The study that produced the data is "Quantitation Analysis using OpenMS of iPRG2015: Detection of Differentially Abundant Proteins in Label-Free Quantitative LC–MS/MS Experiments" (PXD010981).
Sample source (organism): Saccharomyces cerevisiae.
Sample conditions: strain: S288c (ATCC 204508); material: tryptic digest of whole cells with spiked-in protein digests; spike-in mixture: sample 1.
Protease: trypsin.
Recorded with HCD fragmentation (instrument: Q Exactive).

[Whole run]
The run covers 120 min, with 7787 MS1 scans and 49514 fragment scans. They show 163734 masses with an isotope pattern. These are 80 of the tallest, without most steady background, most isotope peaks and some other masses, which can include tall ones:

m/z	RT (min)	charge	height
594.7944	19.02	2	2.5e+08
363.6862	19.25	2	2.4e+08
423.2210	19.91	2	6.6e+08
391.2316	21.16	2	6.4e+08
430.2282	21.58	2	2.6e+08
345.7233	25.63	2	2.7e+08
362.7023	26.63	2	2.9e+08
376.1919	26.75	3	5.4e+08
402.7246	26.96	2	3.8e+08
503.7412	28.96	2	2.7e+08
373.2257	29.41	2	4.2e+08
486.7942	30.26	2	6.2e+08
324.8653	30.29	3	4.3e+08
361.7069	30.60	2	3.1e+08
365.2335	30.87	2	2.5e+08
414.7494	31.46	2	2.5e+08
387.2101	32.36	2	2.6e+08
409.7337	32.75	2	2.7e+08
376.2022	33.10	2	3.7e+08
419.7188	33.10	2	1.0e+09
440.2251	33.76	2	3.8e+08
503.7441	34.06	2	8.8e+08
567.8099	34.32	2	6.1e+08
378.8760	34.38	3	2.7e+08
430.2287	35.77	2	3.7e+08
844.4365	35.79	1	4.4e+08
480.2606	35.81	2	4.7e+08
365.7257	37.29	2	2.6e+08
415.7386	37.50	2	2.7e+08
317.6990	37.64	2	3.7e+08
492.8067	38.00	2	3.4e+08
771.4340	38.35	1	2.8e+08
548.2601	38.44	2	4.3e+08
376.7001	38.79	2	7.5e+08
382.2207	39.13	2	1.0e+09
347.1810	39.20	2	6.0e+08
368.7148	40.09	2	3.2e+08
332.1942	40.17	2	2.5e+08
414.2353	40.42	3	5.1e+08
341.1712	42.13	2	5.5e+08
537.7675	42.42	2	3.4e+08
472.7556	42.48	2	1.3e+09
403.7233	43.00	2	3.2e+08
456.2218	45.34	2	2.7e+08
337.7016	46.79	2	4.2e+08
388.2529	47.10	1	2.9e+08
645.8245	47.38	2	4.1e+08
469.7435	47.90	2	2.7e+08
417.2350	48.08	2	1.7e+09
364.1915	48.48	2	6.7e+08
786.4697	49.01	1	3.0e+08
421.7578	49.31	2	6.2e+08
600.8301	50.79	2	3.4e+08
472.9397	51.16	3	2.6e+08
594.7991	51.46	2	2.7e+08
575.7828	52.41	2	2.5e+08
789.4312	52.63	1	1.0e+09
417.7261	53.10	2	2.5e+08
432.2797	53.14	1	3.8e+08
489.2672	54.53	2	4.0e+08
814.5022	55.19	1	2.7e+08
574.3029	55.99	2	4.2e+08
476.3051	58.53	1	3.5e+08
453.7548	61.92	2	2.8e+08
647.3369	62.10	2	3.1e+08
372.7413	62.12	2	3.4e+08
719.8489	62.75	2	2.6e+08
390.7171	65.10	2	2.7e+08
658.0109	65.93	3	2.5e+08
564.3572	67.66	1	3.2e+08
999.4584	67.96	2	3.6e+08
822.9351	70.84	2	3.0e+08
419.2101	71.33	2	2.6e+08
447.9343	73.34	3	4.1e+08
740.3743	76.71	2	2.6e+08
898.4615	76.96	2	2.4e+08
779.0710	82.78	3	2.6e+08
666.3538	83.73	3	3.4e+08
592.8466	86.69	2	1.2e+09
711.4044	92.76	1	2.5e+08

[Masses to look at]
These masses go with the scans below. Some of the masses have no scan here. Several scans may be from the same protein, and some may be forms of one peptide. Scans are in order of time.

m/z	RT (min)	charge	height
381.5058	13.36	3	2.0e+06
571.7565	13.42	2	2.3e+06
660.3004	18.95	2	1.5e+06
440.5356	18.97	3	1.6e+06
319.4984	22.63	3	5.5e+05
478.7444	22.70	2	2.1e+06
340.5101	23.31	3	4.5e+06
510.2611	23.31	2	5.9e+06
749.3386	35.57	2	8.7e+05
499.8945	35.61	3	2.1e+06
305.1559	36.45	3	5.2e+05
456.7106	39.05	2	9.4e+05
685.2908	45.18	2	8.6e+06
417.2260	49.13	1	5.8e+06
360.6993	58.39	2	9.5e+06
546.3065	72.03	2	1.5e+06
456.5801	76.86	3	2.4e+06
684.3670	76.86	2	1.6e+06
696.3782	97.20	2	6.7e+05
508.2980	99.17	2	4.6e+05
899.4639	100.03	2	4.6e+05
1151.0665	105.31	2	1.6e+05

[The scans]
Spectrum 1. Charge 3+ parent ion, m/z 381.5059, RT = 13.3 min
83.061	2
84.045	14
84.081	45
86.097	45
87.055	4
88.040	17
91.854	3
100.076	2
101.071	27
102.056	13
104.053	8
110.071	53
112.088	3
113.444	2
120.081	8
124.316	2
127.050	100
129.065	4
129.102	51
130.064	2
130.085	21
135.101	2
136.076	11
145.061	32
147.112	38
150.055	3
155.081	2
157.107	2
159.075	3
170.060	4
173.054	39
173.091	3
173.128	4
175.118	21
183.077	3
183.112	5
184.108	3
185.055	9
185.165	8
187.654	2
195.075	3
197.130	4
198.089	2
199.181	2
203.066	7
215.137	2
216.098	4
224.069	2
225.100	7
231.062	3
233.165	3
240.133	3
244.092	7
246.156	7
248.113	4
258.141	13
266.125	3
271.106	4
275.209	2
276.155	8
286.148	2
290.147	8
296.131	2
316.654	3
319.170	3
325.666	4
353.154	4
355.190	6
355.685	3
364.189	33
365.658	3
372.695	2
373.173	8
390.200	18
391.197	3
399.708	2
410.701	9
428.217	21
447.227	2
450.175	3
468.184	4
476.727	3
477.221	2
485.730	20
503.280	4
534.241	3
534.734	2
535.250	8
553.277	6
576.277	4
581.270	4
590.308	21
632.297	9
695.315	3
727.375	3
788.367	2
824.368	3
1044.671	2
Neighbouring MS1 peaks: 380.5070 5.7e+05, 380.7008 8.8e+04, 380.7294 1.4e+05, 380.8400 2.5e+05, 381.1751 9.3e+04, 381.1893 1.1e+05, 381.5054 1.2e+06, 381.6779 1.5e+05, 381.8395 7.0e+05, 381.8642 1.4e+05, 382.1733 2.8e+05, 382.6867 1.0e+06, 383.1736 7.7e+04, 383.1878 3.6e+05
Peptide: GDDGAHSINEK
Confidence: firm, 99%
Other contenders: n/a
Matched peaks: {"147.112": "y1", "276.155": "y2", "390.200": "y3", "503.280": "y4", "590.308": "y5", "727.375": "y6", "364.189": "y6++", "399.708": "y7++", "428.217": "y8++", "485.730": "y9++", "173.054": "b2", "129.102": "y1-H2O", "130.085": "y1-NH3", "258.141": "y2-H2O", "373.173": "y3-NH3", "355.190": "y6-H2O++", "391.197": "y7-NH3++", "476.727": "y9-H2O++", "477.221": "y9-NH3++", "534.241": "y10-H2O++", "534.734": "y10-NH3++", "145.061": "a2", "101.071": "int. GA-CO", "129.065": "int. GA", "203.066": "int. DD-CO", "216.098": "int. NE-CO", "225.100": "int. HS", "231.062": "int. DD", "244.092": "int. NE", "266.125": "int. GAH", "353.154": "int. GAHS", "84.045": "imm(E-H2O)", "84.081": "imm(K-NH3)", "86.097": "imm(L/I)", "87.055": "imm(N)", "88.040": "imm(D)", "102.056": "imm(E)", "110.071": "imm(H)"}

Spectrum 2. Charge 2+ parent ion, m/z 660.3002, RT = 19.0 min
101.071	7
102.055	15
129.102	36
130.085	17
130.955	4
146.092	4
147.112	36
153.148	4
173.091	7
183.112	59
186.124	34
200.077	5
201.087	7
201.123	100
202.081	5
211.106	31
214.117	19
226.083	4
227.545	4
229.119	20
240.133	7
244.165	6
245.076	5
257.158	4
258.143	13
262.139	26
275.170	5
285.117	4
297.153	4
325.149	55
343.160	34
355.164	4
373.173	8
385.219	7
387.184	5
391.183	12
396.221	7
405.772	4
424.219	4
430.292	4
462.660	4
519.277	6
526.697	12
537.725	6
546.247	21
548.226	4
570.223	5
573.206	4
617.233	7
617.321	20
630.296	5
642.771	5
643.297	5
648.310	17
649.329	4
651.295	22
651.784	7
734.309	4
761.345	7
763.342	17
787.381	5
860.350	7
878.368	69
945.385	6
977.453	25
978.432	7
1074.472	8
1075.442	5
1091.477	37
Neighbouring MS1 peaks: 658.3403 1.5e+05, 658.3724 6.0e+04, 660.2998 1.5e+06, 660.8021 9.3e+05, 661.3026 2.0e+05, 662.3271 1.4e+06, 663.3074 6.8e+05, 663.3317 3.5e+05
Peptide: EVNVDDEKEDK
Confidence: firm, 99%
Other contenders: n/a
Matched peaks: {"147.112": "y1", "262.139": "y2", "391.183": "y3", "519.277": "y4", "648.310": "y5", "763.342": "y6", "878.368": "y7", "977.453": "y8", "1091.477": "y9", "546.247": "y9++", "229.119": "b2", "343.160": "b3", "129.102": "y1-H2O", "130.085": "y1-NH3", "373.173": "y3-H2O", "860.350": "y7-H2O", "1074.472": "y9-NH3", "537.725": "y9-NH3++", "211.106": "b2-H2O", "325.149": "b3-H2O", "424.219": "b4-H2O", "102.055": "a1", "201.123": "a2", "651.295": "precursor-H2O++", "651.784": "precursor-NH3++", "186.124": "int. VN-CO", "214.117": "int. VN", "240.133": "int. EK-H2O", "245.076": "int. DE", "258.143": "int. EK", "387.184": "int. EKE"}

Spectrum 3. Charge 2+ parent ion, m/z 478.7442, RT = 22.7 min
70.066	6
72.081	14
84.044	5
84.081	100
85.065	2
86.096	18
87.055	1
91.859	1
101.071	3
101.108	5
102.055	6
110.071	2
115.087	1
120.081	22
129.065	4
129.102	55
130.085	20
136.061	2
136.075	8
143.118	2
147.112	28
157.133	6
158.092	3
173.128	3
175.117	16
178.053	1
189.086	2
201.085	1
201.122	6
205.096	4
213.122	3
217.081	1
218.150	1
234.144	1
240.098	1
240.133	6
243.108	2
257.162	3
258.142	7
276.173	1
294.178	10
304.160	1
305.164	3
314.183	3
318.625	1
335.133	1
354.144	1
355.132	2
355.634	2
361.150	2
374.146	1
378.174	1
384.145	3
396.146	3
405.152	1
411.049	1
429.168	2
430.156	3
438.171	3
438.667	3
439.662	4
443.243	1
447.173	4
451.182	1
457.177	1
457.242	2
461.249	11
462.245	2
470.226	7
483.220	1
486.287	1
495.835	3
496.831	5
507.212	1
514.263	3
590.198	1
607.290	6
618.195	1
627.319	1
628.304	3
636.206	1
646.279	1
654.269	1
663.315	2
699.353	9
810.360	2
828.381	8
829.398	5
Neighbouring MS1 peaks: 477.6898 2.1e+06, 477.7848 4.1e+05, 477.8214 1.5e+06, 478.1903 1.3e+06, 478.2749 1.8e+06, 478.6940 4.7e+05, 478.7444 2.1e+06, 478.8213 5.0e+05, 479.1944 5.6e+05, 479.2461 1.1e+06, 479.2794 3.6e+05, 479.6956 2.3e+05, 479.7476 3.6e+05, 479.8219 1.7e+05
Peptide: KEANGYFK
Confidence: firm, 99%
Other contenders: n/a
Matched peaks: {"147.112": "y1", "294.178": "y2", "457.242": "y3", "514.263": "y4", "628.304": "y5", "699.353": "y6", "828.381": "y7", "258.142": "b2", "663.315": "b6", "810.360": "b7", "129.102": "y1-H2O", "130.085": "y1-NH3", "240.133": "b2-H2O", "483.220": "b5-NH3", "646.279": "b6-NH3", "101.108": "a1", "470.226": "precursor-NH3++", "243.108": "int. ANG", "335.133": "int. NGY", "84.044": "imm(E-H2O)", "84.081": "imm(K-NH3)", "87.055": "imm(N)", "102.055": "imm(E)", "120.081": "imm(F)", "136.075": "imm(Y)"}

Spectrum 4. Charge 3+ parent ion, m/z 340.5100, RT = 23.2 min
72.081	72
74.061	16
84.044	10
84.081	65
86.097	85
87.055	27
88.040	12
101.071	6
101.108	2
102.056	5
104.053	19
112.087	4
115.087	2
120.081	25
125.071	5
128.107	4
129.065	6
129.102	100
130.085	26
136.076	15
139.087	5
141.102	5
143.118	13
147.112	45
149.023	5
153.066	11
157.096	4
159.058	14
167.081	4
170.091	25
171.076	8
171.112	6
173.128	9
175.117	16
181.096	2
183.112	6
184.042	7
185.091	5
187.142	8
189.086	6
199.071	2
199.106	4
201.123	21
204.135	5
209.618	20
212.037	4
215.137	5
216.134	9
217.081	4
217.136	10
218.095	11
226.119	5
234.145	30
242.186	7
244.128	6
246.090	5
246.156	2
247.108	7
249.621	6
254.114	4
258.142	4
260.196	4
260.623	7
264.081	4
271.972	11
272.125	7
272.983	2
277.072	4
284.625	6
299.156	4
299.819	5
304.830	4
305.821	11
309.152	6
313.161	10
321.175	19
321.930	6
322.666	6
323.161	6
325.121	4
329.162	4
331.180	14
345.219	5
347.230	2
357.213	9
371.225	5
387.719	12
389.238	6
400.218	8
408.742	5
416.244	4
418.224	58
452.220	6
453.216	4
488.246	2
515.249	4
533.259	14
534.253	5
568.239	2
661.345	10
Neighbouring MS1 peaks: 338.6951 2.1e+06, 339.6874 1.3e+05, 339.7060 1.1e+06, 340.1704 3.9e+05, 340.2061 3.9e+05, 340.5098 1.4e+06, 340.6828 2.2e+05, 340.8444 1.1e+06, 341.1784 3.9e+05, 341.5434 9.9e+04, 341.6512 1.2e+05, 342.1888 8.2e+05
Peptide: NMLKDPSSK
Confidence: firm, 99%
Other contenders: n/a
Matched peaks: {"147.112": "y1", "74.061": "y1++", "234.145": "y2", "321.175": "y3", "418.224": "y4", "209.618": "y4++", "533.259": "y5", "661.345": "y6", "331.180": "y6++", "387.719": "y7++", "246.090": "b2", "129.102": "y1-H2O", "130.085": "y1-NH3", "216.134": "y2-H2O", "400.218": "y4-H2O", "515.249": "y5-H2O", "322.666": "y6-NH3++", "87.055": "a1", "218.095": "a2", "254.114": "int. PSS-H2O", "272.125": "int. PSS", "357.213": "int. LKD", "84.081": "imm(K-NH3)", "86.097": "imm(L/I)", "88.040": "imm(D)", "101.108": "imm(K)", "104.053": "imm(M)"}

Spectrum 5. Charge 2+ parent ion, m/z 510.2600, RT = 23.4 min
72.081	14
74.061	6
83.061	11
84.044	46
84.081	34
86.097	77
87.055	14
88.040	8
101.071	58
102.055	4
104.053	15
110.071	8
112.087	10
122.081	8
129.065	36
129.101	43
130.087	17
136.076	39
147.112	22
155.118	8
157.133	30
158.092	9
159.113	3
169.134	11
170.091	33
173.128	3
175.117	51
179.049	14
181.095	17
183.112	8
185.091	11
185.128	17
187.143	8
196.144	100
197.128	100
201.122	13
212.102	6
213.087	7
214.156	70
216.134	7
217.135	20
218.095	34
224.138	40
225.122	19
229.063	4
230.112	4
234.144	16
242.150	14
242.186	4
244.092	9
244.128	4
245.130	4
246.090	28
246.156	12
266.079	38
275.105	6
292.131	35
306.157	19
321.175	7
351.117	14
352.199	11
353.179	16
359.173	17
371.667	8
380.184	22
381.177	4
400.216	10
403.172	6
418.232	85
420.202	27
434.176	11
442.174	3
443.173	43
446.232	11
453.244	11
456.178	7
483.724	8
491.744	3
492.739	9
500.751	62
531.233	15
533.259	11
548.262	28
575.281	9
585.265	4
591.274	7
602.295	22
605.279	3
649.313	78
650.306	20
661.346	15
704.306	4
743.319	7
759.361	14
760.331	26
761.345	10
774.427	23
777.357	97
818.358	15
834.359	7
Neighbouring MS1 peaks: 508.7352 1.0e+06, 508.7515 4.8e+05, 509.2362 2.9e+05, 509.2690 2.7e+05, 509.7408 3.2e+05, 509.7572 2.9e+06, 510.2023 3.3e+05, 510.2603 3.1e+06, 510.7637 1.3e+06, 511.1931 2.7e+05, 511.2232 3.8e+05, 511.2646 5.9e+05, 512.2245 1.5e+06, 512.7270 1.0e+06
The same neutral mass as scan 4, at another charge and at about the same time. Recurring here: that scan's b2, y1, y2, y3, y4, y5 and y6.
Peptide: NMLKDPSSK
Confidence: firm, 99%
Other contenders: n/a
Matched peaks: {"147.112": "y1", "234.144": "y2", "321.175": "y3", "418.232": "y4", "533.259": "y5", "661.346": "y6", "774.427": "y7", "453.244": "y8++", "246.090": "b2", "359.173": "b3", "602.295": "b5", "129.101": "y1-H2O", "130.087": "y1-NH3", "216.134": "y2-H2O", "400.216": "y4-H2O", "229.063": "b2-NH3", "585.265": "b5-NH3", "87.055": "a1", "218.095": "a2", "84.081": "imm(K-NH3)", "86.097": "imm(L/I)", "88.040": "imm(D)", "104.053": "imm(M)"}

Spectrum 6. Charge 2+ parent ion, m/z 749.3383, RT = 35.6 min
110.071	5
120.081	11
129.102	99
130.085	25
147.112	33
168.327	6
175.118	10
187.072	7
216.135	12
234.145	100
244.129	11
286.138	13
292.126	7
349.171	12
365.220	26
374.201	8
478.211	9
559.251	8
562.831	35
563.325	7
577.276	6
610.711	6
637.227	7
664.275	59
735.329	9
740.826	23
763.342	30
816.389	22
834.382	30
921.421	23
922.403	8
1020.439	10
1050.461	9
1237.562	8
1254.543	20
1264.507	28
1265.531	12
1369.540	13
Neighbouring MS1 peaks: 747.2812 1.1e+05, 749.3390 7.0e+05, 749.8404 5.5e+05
Peptide: KDGFESAVGEEDSK
Confidence: firm, 99%
Other contenders: n/a
Matched peaks: {"147.112": "y1", "234.145": "y2", "349.171": "y3", "478.211": "y4", "664.275": "y6", "763.342": "y7", "834.382": "y8", "921.421": "y9", "1050.461": "y10", "1254.543": "y12", "244.129": "b2", "735.329": "b7", "129.102": "y1-H2O", "130.085": "y1-NH3", "559.251": "b5-H2O", "816.389": "b8-H2O", "216.135": "a2", "740.826": "precursor-NH3++", "187.072": "int. GE", "286.138": "int. VGE", "120.081": "imm(F)"}

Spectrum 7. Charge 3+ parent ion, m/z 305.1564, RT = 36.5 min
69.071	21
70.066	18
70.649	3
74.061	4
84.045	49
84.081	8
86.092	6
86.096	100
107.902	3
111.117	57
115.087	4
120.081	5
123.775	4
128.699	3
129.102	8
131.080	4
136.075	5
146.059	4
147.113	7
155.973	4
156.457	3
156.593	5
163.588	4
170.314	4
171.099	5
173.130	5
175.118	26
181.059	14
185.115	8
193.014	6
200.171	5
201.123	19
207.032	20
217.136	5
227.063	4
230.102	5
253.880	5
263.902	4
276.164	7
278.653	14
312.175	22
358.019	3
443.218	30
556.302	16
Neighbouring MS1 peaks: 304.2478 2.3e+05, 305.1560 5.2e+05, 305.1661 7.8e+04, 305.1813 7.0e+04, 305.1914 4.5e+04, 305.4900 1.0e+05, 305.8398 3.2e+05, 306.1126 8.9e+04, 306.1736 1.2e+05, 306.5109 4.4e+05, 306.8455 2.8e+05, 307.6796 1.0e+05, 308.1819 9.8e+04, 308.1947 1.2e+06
Peptide: EDILMHR
Confidence: good, 95%
Other contenders: n/a
Matched peaks: {"175.118": "y1", "312.175": "y2", "156.593": "y2++", "443.218": "y3", "556.302": "y4", "278.653": "y4++", "227.063": "b2-H2O", "84.045": "imm(E-H2O)", "86.096": "imm(L/I)"}

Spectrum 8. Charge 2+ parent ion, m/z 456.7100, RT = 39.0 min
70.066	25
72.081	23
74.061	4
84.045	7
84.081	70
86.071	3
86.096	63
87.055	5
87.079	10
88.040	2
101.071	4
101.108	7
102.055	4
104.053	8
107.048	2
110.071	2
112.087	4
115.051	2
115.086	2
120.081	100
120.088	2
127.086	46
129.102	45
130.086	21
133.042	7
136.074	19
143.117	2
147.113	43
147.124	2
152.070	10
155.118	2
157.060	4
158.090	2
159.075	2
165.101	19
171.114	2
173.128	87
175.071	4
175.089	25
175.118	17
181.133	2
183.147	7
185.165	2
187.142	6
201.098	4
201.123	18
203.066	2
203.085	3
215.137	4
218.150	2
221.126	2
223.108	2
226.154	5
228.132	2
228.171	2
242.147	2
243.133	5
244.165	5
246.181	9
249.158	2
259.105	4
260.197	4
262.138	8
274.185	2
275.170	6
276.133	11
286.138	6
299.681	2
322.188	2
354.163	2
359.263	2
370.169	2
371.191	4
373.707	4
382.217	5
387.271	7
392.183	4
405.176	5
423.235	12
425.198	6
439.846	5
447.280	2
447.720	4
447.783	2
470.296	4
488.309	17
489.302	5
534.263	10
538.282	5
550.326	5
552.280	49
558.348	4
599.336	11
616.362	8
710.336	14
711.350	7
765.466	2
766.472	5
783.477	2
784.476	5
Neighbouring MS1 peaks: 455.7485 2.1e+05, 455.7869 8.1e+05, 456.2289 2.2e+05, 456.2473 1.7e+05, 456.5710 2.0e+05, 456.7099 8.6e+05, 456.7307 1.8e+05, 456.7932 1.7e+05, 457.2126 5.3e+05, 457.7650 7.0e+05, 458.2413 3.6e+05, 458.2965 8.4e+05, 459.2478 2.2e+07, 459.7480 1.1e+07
Peptide: AMGDLYDK
Confidence: firm, 98%
Other contenders: n/a
Matched peaks: {"147.113": "y1", "262.138": "y2", "425.198": "y3", "538.282": "y4", "710.336": "y6", "203.085": "b2", "129.102": "y1-H2O", "130.086": "y1-NH3", "175.089": "a2", "286.138": "int. GDL", "392.183": "int. DLY", "84.081": "imm(K-NH3)", "86.096": "imm(L/I)", "88.040": "imm(D)", "101.108": "imm(K)", "104.053": "imm(M)", "136.074": "imm(Y)"}

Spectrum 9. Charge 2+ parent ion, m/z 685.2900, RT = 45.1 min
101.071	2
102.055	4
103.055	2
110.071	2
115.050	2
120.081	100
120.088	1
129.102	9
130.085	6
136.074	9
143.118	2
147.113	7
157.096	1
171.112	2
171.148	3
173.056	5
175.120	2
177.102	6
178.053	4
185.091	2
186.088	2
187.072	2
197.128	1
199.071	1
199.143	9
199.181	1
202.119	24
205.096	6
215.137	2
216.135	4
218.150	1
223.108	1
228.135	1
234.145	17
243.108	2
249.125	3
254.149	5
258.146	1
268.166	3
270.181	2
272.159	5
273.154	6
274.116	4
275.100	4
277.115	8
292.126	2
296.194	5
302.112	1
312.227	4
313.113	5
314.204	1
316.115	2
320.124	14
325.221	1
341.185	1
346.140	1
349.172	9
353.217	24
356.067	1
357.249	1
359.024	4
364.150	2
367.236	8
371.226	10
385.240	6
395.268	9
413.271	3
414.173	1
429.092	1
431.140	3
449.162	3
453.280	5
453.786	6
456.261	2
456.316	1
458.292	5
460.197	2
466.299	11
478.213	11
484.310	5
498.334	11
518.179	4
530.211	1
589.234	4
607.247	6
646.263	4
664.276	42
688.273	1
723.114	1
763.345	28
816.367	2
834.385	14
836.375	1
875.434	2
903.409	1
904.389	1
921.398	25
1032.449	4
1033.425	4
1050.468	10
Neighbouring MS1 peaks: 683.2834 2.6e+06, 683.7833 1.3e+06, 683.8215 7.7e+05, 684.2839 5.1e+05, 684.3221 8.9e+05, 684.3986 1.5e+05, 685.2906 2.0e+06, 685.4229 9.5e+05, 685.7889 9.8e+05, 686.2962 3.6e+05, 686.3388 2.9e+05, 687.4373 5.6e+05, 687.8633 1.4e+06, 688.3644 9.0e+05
Against scan 6, the neutral mass is about 128.10 Da lighter. The peaks in common include that scan's y1, y2, y3, y4, y6, y7, y8 and y10. Moved by the same mass: that scan's b7 to 607.247 (b6 here).
Peptide: DGFESAVGEEDSK
Confidence: firm, 99%
Other contenders: n/a
Matched peaks: {"147.113": "y1", "234.145": "y2", "349.172": "y3", "478.213": "y4", "664.276": "y6", "763.345": "y7", "834.385": "y8", "1050.468": "y10", "173.056": "b2", "320.124": "b3", "449.162": "b4", "607.247": "b6", "129.102": "y1-H2O", "130.085": "y1-NH3", "216.135": "y2-H2O", "460.197": "y4-H2O", "646.263": "y6-H2O", "816.367": "y8-H2O", "903.409": "y9-H2O", "904.389": "y9-NH3", "1032.449": "y10-H2O", "1033.425": "y10-NH3", "302.112": "b3-H2O", "518.179": "b5-H2O", "589.234": "b6-H2O", "292.126": "a3", "143.118": "int. AV-CO", "157.096": "int. VG", "171.112": "int. AV", "177.102": "int. GF-CO", "187.072": "int. GE", "205.096": "int. GF", "228.135": "int. AVG", "258.146": "int. SAV", "316.115": "int. GEE", "346.140": "int. FES-H2O", "364.150": "int. FES", "431.140": "int. GEED", "102.055": "imm(E)", "120.081": "imm(F)"}

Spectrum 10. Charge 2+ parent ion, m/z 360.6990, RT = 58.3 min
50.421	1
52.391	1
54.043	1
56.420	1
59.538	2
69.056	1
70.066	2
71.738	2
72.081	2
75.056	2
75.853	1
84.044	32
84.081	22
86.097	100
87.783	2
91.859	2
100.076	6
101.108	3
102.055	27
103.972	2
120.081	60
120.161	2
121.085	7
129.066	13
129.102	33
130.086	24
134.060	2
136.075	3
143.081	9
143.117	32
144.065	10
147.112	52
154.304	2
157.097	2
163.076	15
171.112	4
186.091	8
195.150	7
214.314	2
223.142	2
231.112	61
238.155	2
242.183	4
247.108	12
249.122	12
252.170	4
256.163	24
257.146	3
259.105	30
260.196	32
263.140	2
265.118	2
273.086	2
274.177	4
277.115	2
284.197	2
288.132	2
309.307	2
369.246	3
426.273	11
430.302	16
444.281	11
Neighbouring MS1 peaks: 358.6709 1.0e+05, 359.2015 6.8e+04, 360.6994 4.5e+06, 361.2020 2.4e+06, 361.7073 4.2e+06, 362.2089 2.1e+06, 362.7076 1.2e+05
Peptide: unidentified

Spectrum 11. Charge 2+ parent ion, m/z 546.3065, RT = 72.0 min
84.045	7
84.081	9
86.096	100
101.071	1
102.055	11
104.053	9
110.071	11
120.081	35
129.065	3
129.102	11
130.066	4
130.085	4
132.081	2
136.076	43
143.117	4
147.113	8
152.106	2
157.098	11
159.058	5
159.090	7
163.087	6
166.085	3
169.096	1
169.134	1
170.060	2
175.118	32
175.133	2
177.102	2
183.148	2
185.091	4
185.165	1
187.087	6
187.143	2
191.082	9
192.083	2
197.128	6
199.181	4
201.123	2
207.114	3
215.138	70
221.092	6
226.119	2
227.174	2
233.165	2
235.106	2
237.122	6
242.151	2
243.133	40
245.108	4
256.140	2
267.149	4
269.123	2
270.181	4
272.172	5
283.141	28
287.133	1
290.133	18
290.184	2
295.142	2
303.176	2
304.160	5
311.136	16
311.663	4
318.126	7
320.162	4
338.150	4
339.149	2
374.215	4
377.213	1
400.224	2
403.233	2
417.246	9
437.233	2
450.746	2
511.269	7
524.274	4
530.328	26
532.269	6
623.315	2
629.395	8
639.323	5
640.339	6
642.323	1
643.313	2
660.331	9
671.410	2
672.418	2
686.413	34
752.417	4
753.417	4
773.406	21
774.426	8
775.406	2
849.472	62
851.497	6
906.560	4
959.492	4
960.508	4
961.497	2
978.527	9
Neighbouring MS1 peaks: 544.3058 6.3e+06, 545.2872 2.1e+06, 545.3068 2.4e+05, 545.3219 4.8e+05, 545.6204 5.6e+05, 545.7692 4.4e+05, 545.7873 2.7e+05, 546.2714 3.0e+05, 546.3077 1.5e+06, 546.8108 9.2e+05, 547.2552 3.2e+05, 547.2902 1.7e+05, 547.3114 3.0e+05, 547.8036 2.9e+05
Peptide: LEYGVLLER
Confidence: firm, 99%
Other contenders: n/a
Matched peaks: {"175.118": "y1", "304.160": "y2", "417.246": "y3", "530.328": "y4", "629.395": "y5", "686.413": "y6", "849.472": "y7", "978.527": "y8", "243.133": "b2", "287.133": "y2-NH3", "400.224": "y3-NH3", "960.508": "y8-H2O", "961.497": "y8-NH3", "215.138": "a2", "129.102": "int. GV-CO", "157.098": "int. GV", "199.181": "int. LL-CO", "221.092": "int. YG", "227.174": "int. LL", "270.181": "int. GVL", "84.045": "imm(E-H2O)", "86.096": "imm(L/I)", "102.055": "imm(E)", "136.076": "imm(Y)"}

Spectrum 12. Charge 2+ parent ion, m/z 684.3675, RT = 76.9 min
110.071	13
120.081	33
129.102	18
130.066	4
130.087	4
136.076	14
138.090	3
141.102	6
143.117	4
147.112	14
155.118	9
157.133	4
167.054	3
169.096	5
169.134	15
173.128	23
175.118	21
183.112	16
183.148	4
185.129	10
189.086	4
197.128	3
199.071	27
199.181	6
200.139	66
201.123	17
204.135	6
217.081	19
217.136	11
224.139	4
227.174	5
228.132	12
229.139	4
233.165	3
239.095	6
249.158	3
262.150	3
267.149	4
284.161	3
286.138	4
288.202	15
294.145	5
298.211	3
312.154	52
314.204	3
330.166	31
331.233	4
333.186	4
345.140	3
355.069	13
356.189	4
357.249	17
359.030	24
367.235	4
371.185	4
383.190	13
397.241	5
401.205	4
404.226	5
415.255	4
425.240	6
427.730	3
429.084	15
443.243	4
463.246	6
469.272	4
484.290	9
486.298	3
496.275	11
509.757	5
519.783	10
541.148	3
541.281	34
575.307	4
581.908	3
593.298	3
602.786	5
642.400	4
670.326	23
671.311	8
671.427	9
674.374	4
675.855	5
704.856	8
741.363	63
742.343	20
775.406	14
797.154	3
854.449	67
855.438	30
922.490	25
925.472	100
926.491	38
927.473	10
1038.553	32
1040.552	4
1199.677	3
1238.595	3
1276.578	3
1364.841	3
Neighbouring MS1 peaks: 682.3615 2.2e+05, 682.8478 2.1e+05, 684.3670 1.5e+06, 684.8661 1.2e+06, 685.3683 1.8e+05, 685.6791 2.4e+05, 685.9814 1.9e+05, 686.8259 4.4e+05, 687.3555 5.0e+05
Peptide: ESIIALAEHAASR
Confidence: firm, 99%
Other contenders: n/a
Matched peaks: {"175.118": "y1", "262.150": "y2", "333.186": "y3", "404.226": "y4", "541.281": "y5", "670.326": "y6", "741.363": "y7", "371.185": "y7++", "854.449": "y8", "427.730": "y8++", "925.472": "y9", "463.246": "y9++", "1038.553": "y10", "519.783": "y10++", "217.081": "b2", "330.166": "b3", "443.243": "b4", "199.071": "b2-H2O", "312.154": "b3-H2O", "425.240": "b4-H2O", "496.275": "b5-H2O", "189.086": "a2", "415.255": "a4", "675.855": "precursor-NH3++", "157.133": "int. IA-CO", "173.128": "int. SI-CO", "183.112": "int. SI-H2O", "185.129": "int. IA", "199.181": "int. II-CO", "201.123": "int. SI", "227.174": "int. II", "298.211": "int. IIA", "314.204": "int. SII", "110.071": "imm(H)"}

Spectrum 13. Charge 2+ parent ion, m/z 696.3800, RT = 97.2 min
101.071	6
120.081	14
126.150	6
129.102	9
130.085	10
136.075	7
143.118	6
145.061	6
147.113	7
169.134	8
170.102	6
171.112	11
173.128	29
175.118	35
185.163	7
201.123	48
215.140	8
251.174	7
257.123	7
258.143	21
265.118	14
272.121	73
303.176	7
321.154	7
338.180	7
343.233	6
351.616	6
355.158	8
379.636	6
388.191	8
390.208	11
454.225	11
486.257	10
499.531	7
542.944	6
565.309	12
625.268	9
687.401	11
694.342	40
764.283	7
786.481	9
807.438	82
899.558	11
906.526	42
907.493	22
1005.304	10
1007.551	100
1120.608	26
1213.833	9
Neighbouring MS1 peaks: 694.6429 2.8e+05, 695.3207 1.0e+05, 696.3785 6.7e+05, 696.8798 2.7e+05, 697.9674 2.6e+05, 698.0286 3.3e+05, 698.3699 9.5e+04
Peptide: GDVITVLEQVYR
Confidence: firm, 99%
Other contenders: n/a
Matched peaks: {"175.118": "y1", "338.180": "y2", "565.309": "y4", "694.342": "y5", "807.438": "y6", "1007.551": "y8", "272.121": "b3", "486.257": "b5", "321.154": "y2-NH3", "145.061": "a2", "173.128": "int. TV-CO", "201.123": "int. TV", "215.140": "int. IT", "101.071": "imm(Q)", "136.075": "imm(Y)"}

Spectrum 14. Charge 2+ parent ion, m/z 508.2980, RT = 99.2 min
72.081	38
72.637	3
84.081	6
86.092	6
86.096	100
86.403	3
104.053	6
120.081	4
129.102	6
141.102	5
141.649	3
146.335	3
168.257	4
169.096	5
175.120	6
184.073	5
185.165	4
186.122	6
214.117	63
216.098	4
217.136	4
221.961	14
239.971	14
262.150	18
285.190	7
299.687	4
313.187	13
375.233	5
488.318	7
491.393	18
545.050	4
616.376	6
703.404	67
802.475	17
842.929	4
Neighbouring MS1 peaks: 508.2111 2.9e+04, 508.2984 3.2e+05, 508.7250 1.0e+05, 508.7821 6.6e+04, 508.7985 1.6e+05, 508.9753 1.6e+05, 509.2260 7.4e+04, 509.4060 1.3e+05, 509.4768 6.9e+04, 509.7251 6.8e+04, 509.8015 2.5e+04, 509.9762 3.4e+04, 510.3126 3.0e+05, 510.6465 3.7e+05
Peptide: NVVTLNISR
Confidence: good, 95%
Other contenders: n/a
Matched peaks: {"175.120": "y1", "262.150": "y2", "375.233": "y3", "703.404": "y6", "802.475": "y7", "214.117": "b2", "313.187": "b3", "186.122": "a2", "285.190": "a3", "72.081": "imm(V)", "86.096": "imm(L/I)"}

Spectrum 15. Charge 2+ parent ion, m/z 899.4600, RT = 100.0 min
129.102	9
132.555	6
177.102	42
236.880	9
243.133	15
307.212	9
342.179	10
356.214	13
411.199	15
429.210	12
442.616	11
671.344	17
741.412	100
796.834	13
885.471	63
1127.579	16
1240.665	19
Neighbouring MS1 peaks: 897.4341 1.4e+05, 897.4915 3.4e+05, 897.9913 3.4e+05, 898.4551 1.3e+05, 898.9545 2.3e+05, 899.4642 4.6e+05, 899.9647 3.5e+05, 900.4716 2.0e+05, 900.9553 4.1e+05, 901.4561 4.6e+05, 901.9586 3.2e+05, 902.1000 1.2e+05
Peptide: EWLELLEGSPPAESLK
Confidence: good, 90%
Other contenders: n/a
Matched peaks: {"741.412": "y7", "885.471": "y9", "1127.579": "y11", "1240.665": "y12", "429.210": "b3", "671.344": "b5", "129.102": "y1-H2O", "411.199": "b3-H2O", "243.133": "int. LE", "356.214": "int. LEL"}

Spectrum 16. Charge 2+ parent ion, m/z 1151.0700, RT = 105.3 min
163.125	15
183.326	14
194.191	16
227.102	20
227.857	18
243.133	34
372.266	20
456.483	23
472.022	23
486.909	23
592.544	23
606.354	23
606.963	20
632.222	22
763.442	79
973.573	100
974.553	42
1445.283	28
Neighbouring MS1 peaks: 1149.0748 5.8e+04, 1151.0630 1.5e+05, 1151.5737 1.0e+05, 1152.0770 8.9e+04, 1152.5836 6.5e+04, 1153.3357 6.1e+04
Peptide: IELDPELNC(cam)EDPLPTLASFK
Confidence: tentative, 60%
Other contenders: something else, tentative, 40%
Matched peaks: {"763.442": "y7", "973.573": "y9", "243.133": "b2"}

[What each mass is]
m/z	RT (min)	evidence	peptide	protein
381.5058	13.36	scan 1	GDDGAHSINEK	DUG1
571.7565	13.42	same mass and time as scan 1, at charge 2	GDDGAHSINEK	DUG1
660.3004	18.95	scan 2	EVNVDDEKEDK	DID2
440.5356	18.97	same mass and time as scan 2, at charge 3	EVNVDDEKEDK	DID2
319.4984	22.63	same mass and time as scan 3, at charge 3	KEANGYFK	DUG1
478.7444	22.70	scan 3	KEANGYFK	DUG1
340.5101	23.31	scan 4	NMLKDPSSK	LEU4
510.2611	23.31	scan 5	NMLKDPSSK	LEU4
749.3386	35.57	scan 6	KDGFESAVGEEDSK	SRO9
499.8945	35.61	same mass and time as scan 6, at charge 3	KDGFESAVGEEDSK	SRO9
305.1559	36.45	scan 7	EDILMHR	DUG1
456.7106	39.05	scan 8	AMGDLYDK	HSE1
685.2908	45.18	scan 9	DGFESAVGEEDSK	SRO9
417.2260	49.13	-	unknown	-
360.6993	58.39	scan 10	unknown	-
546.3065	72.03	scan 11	LEYGVLLER	NHP10
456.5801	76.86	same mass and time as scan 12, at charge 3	ESIIALAEHAASR	LEU4
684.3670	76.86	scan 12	ESIIALAEHAASR	LEU4
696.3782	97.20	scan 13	GDVITVLEQVYR	HSE1
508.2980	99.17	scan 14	NVVTLNISR	GIS1
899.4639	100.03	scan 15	EWLELLEGSPPAESLK	GIS1
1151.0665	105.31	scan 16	IELDPELNC(cam)EDPLPTLASFK (uncertain)	NHP10, if the peptide is right

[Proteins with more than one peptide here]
- Scans 1, 3 and 7: 3 peptides of Cys-Gly metallodipeptidase DUG1 (DUG1, P43616). These scans cover residues 184-191, 307-313 and 445-455 of its 481 residues.
- Scans 4, 5 and 12: 2 peptides of 2-isopropylmalate synthase (LEU4, P06208). These scans cover residues 4-16 and 30-38 of its 619 residues.
- Scans 6 and 9: 2 peptides of RNA-binding protein SRO9 (SRO9, P25567). These scans cover residues 143-156 of its 434 residues.
- Scans 8 and 13: 2 peptides of Class E vacuolar protein-sorting machinery protein HSE1 (HSE1, P38753). These scans cover residues 129-136 and 241-252 of its 452 residues.
- Scans 14 and 15: 2 peptides of Transcriptional activator/repressor GIS1 (GIS1, Q03833). These scans cover residues 49-64 and 683-691 of its 894 residues.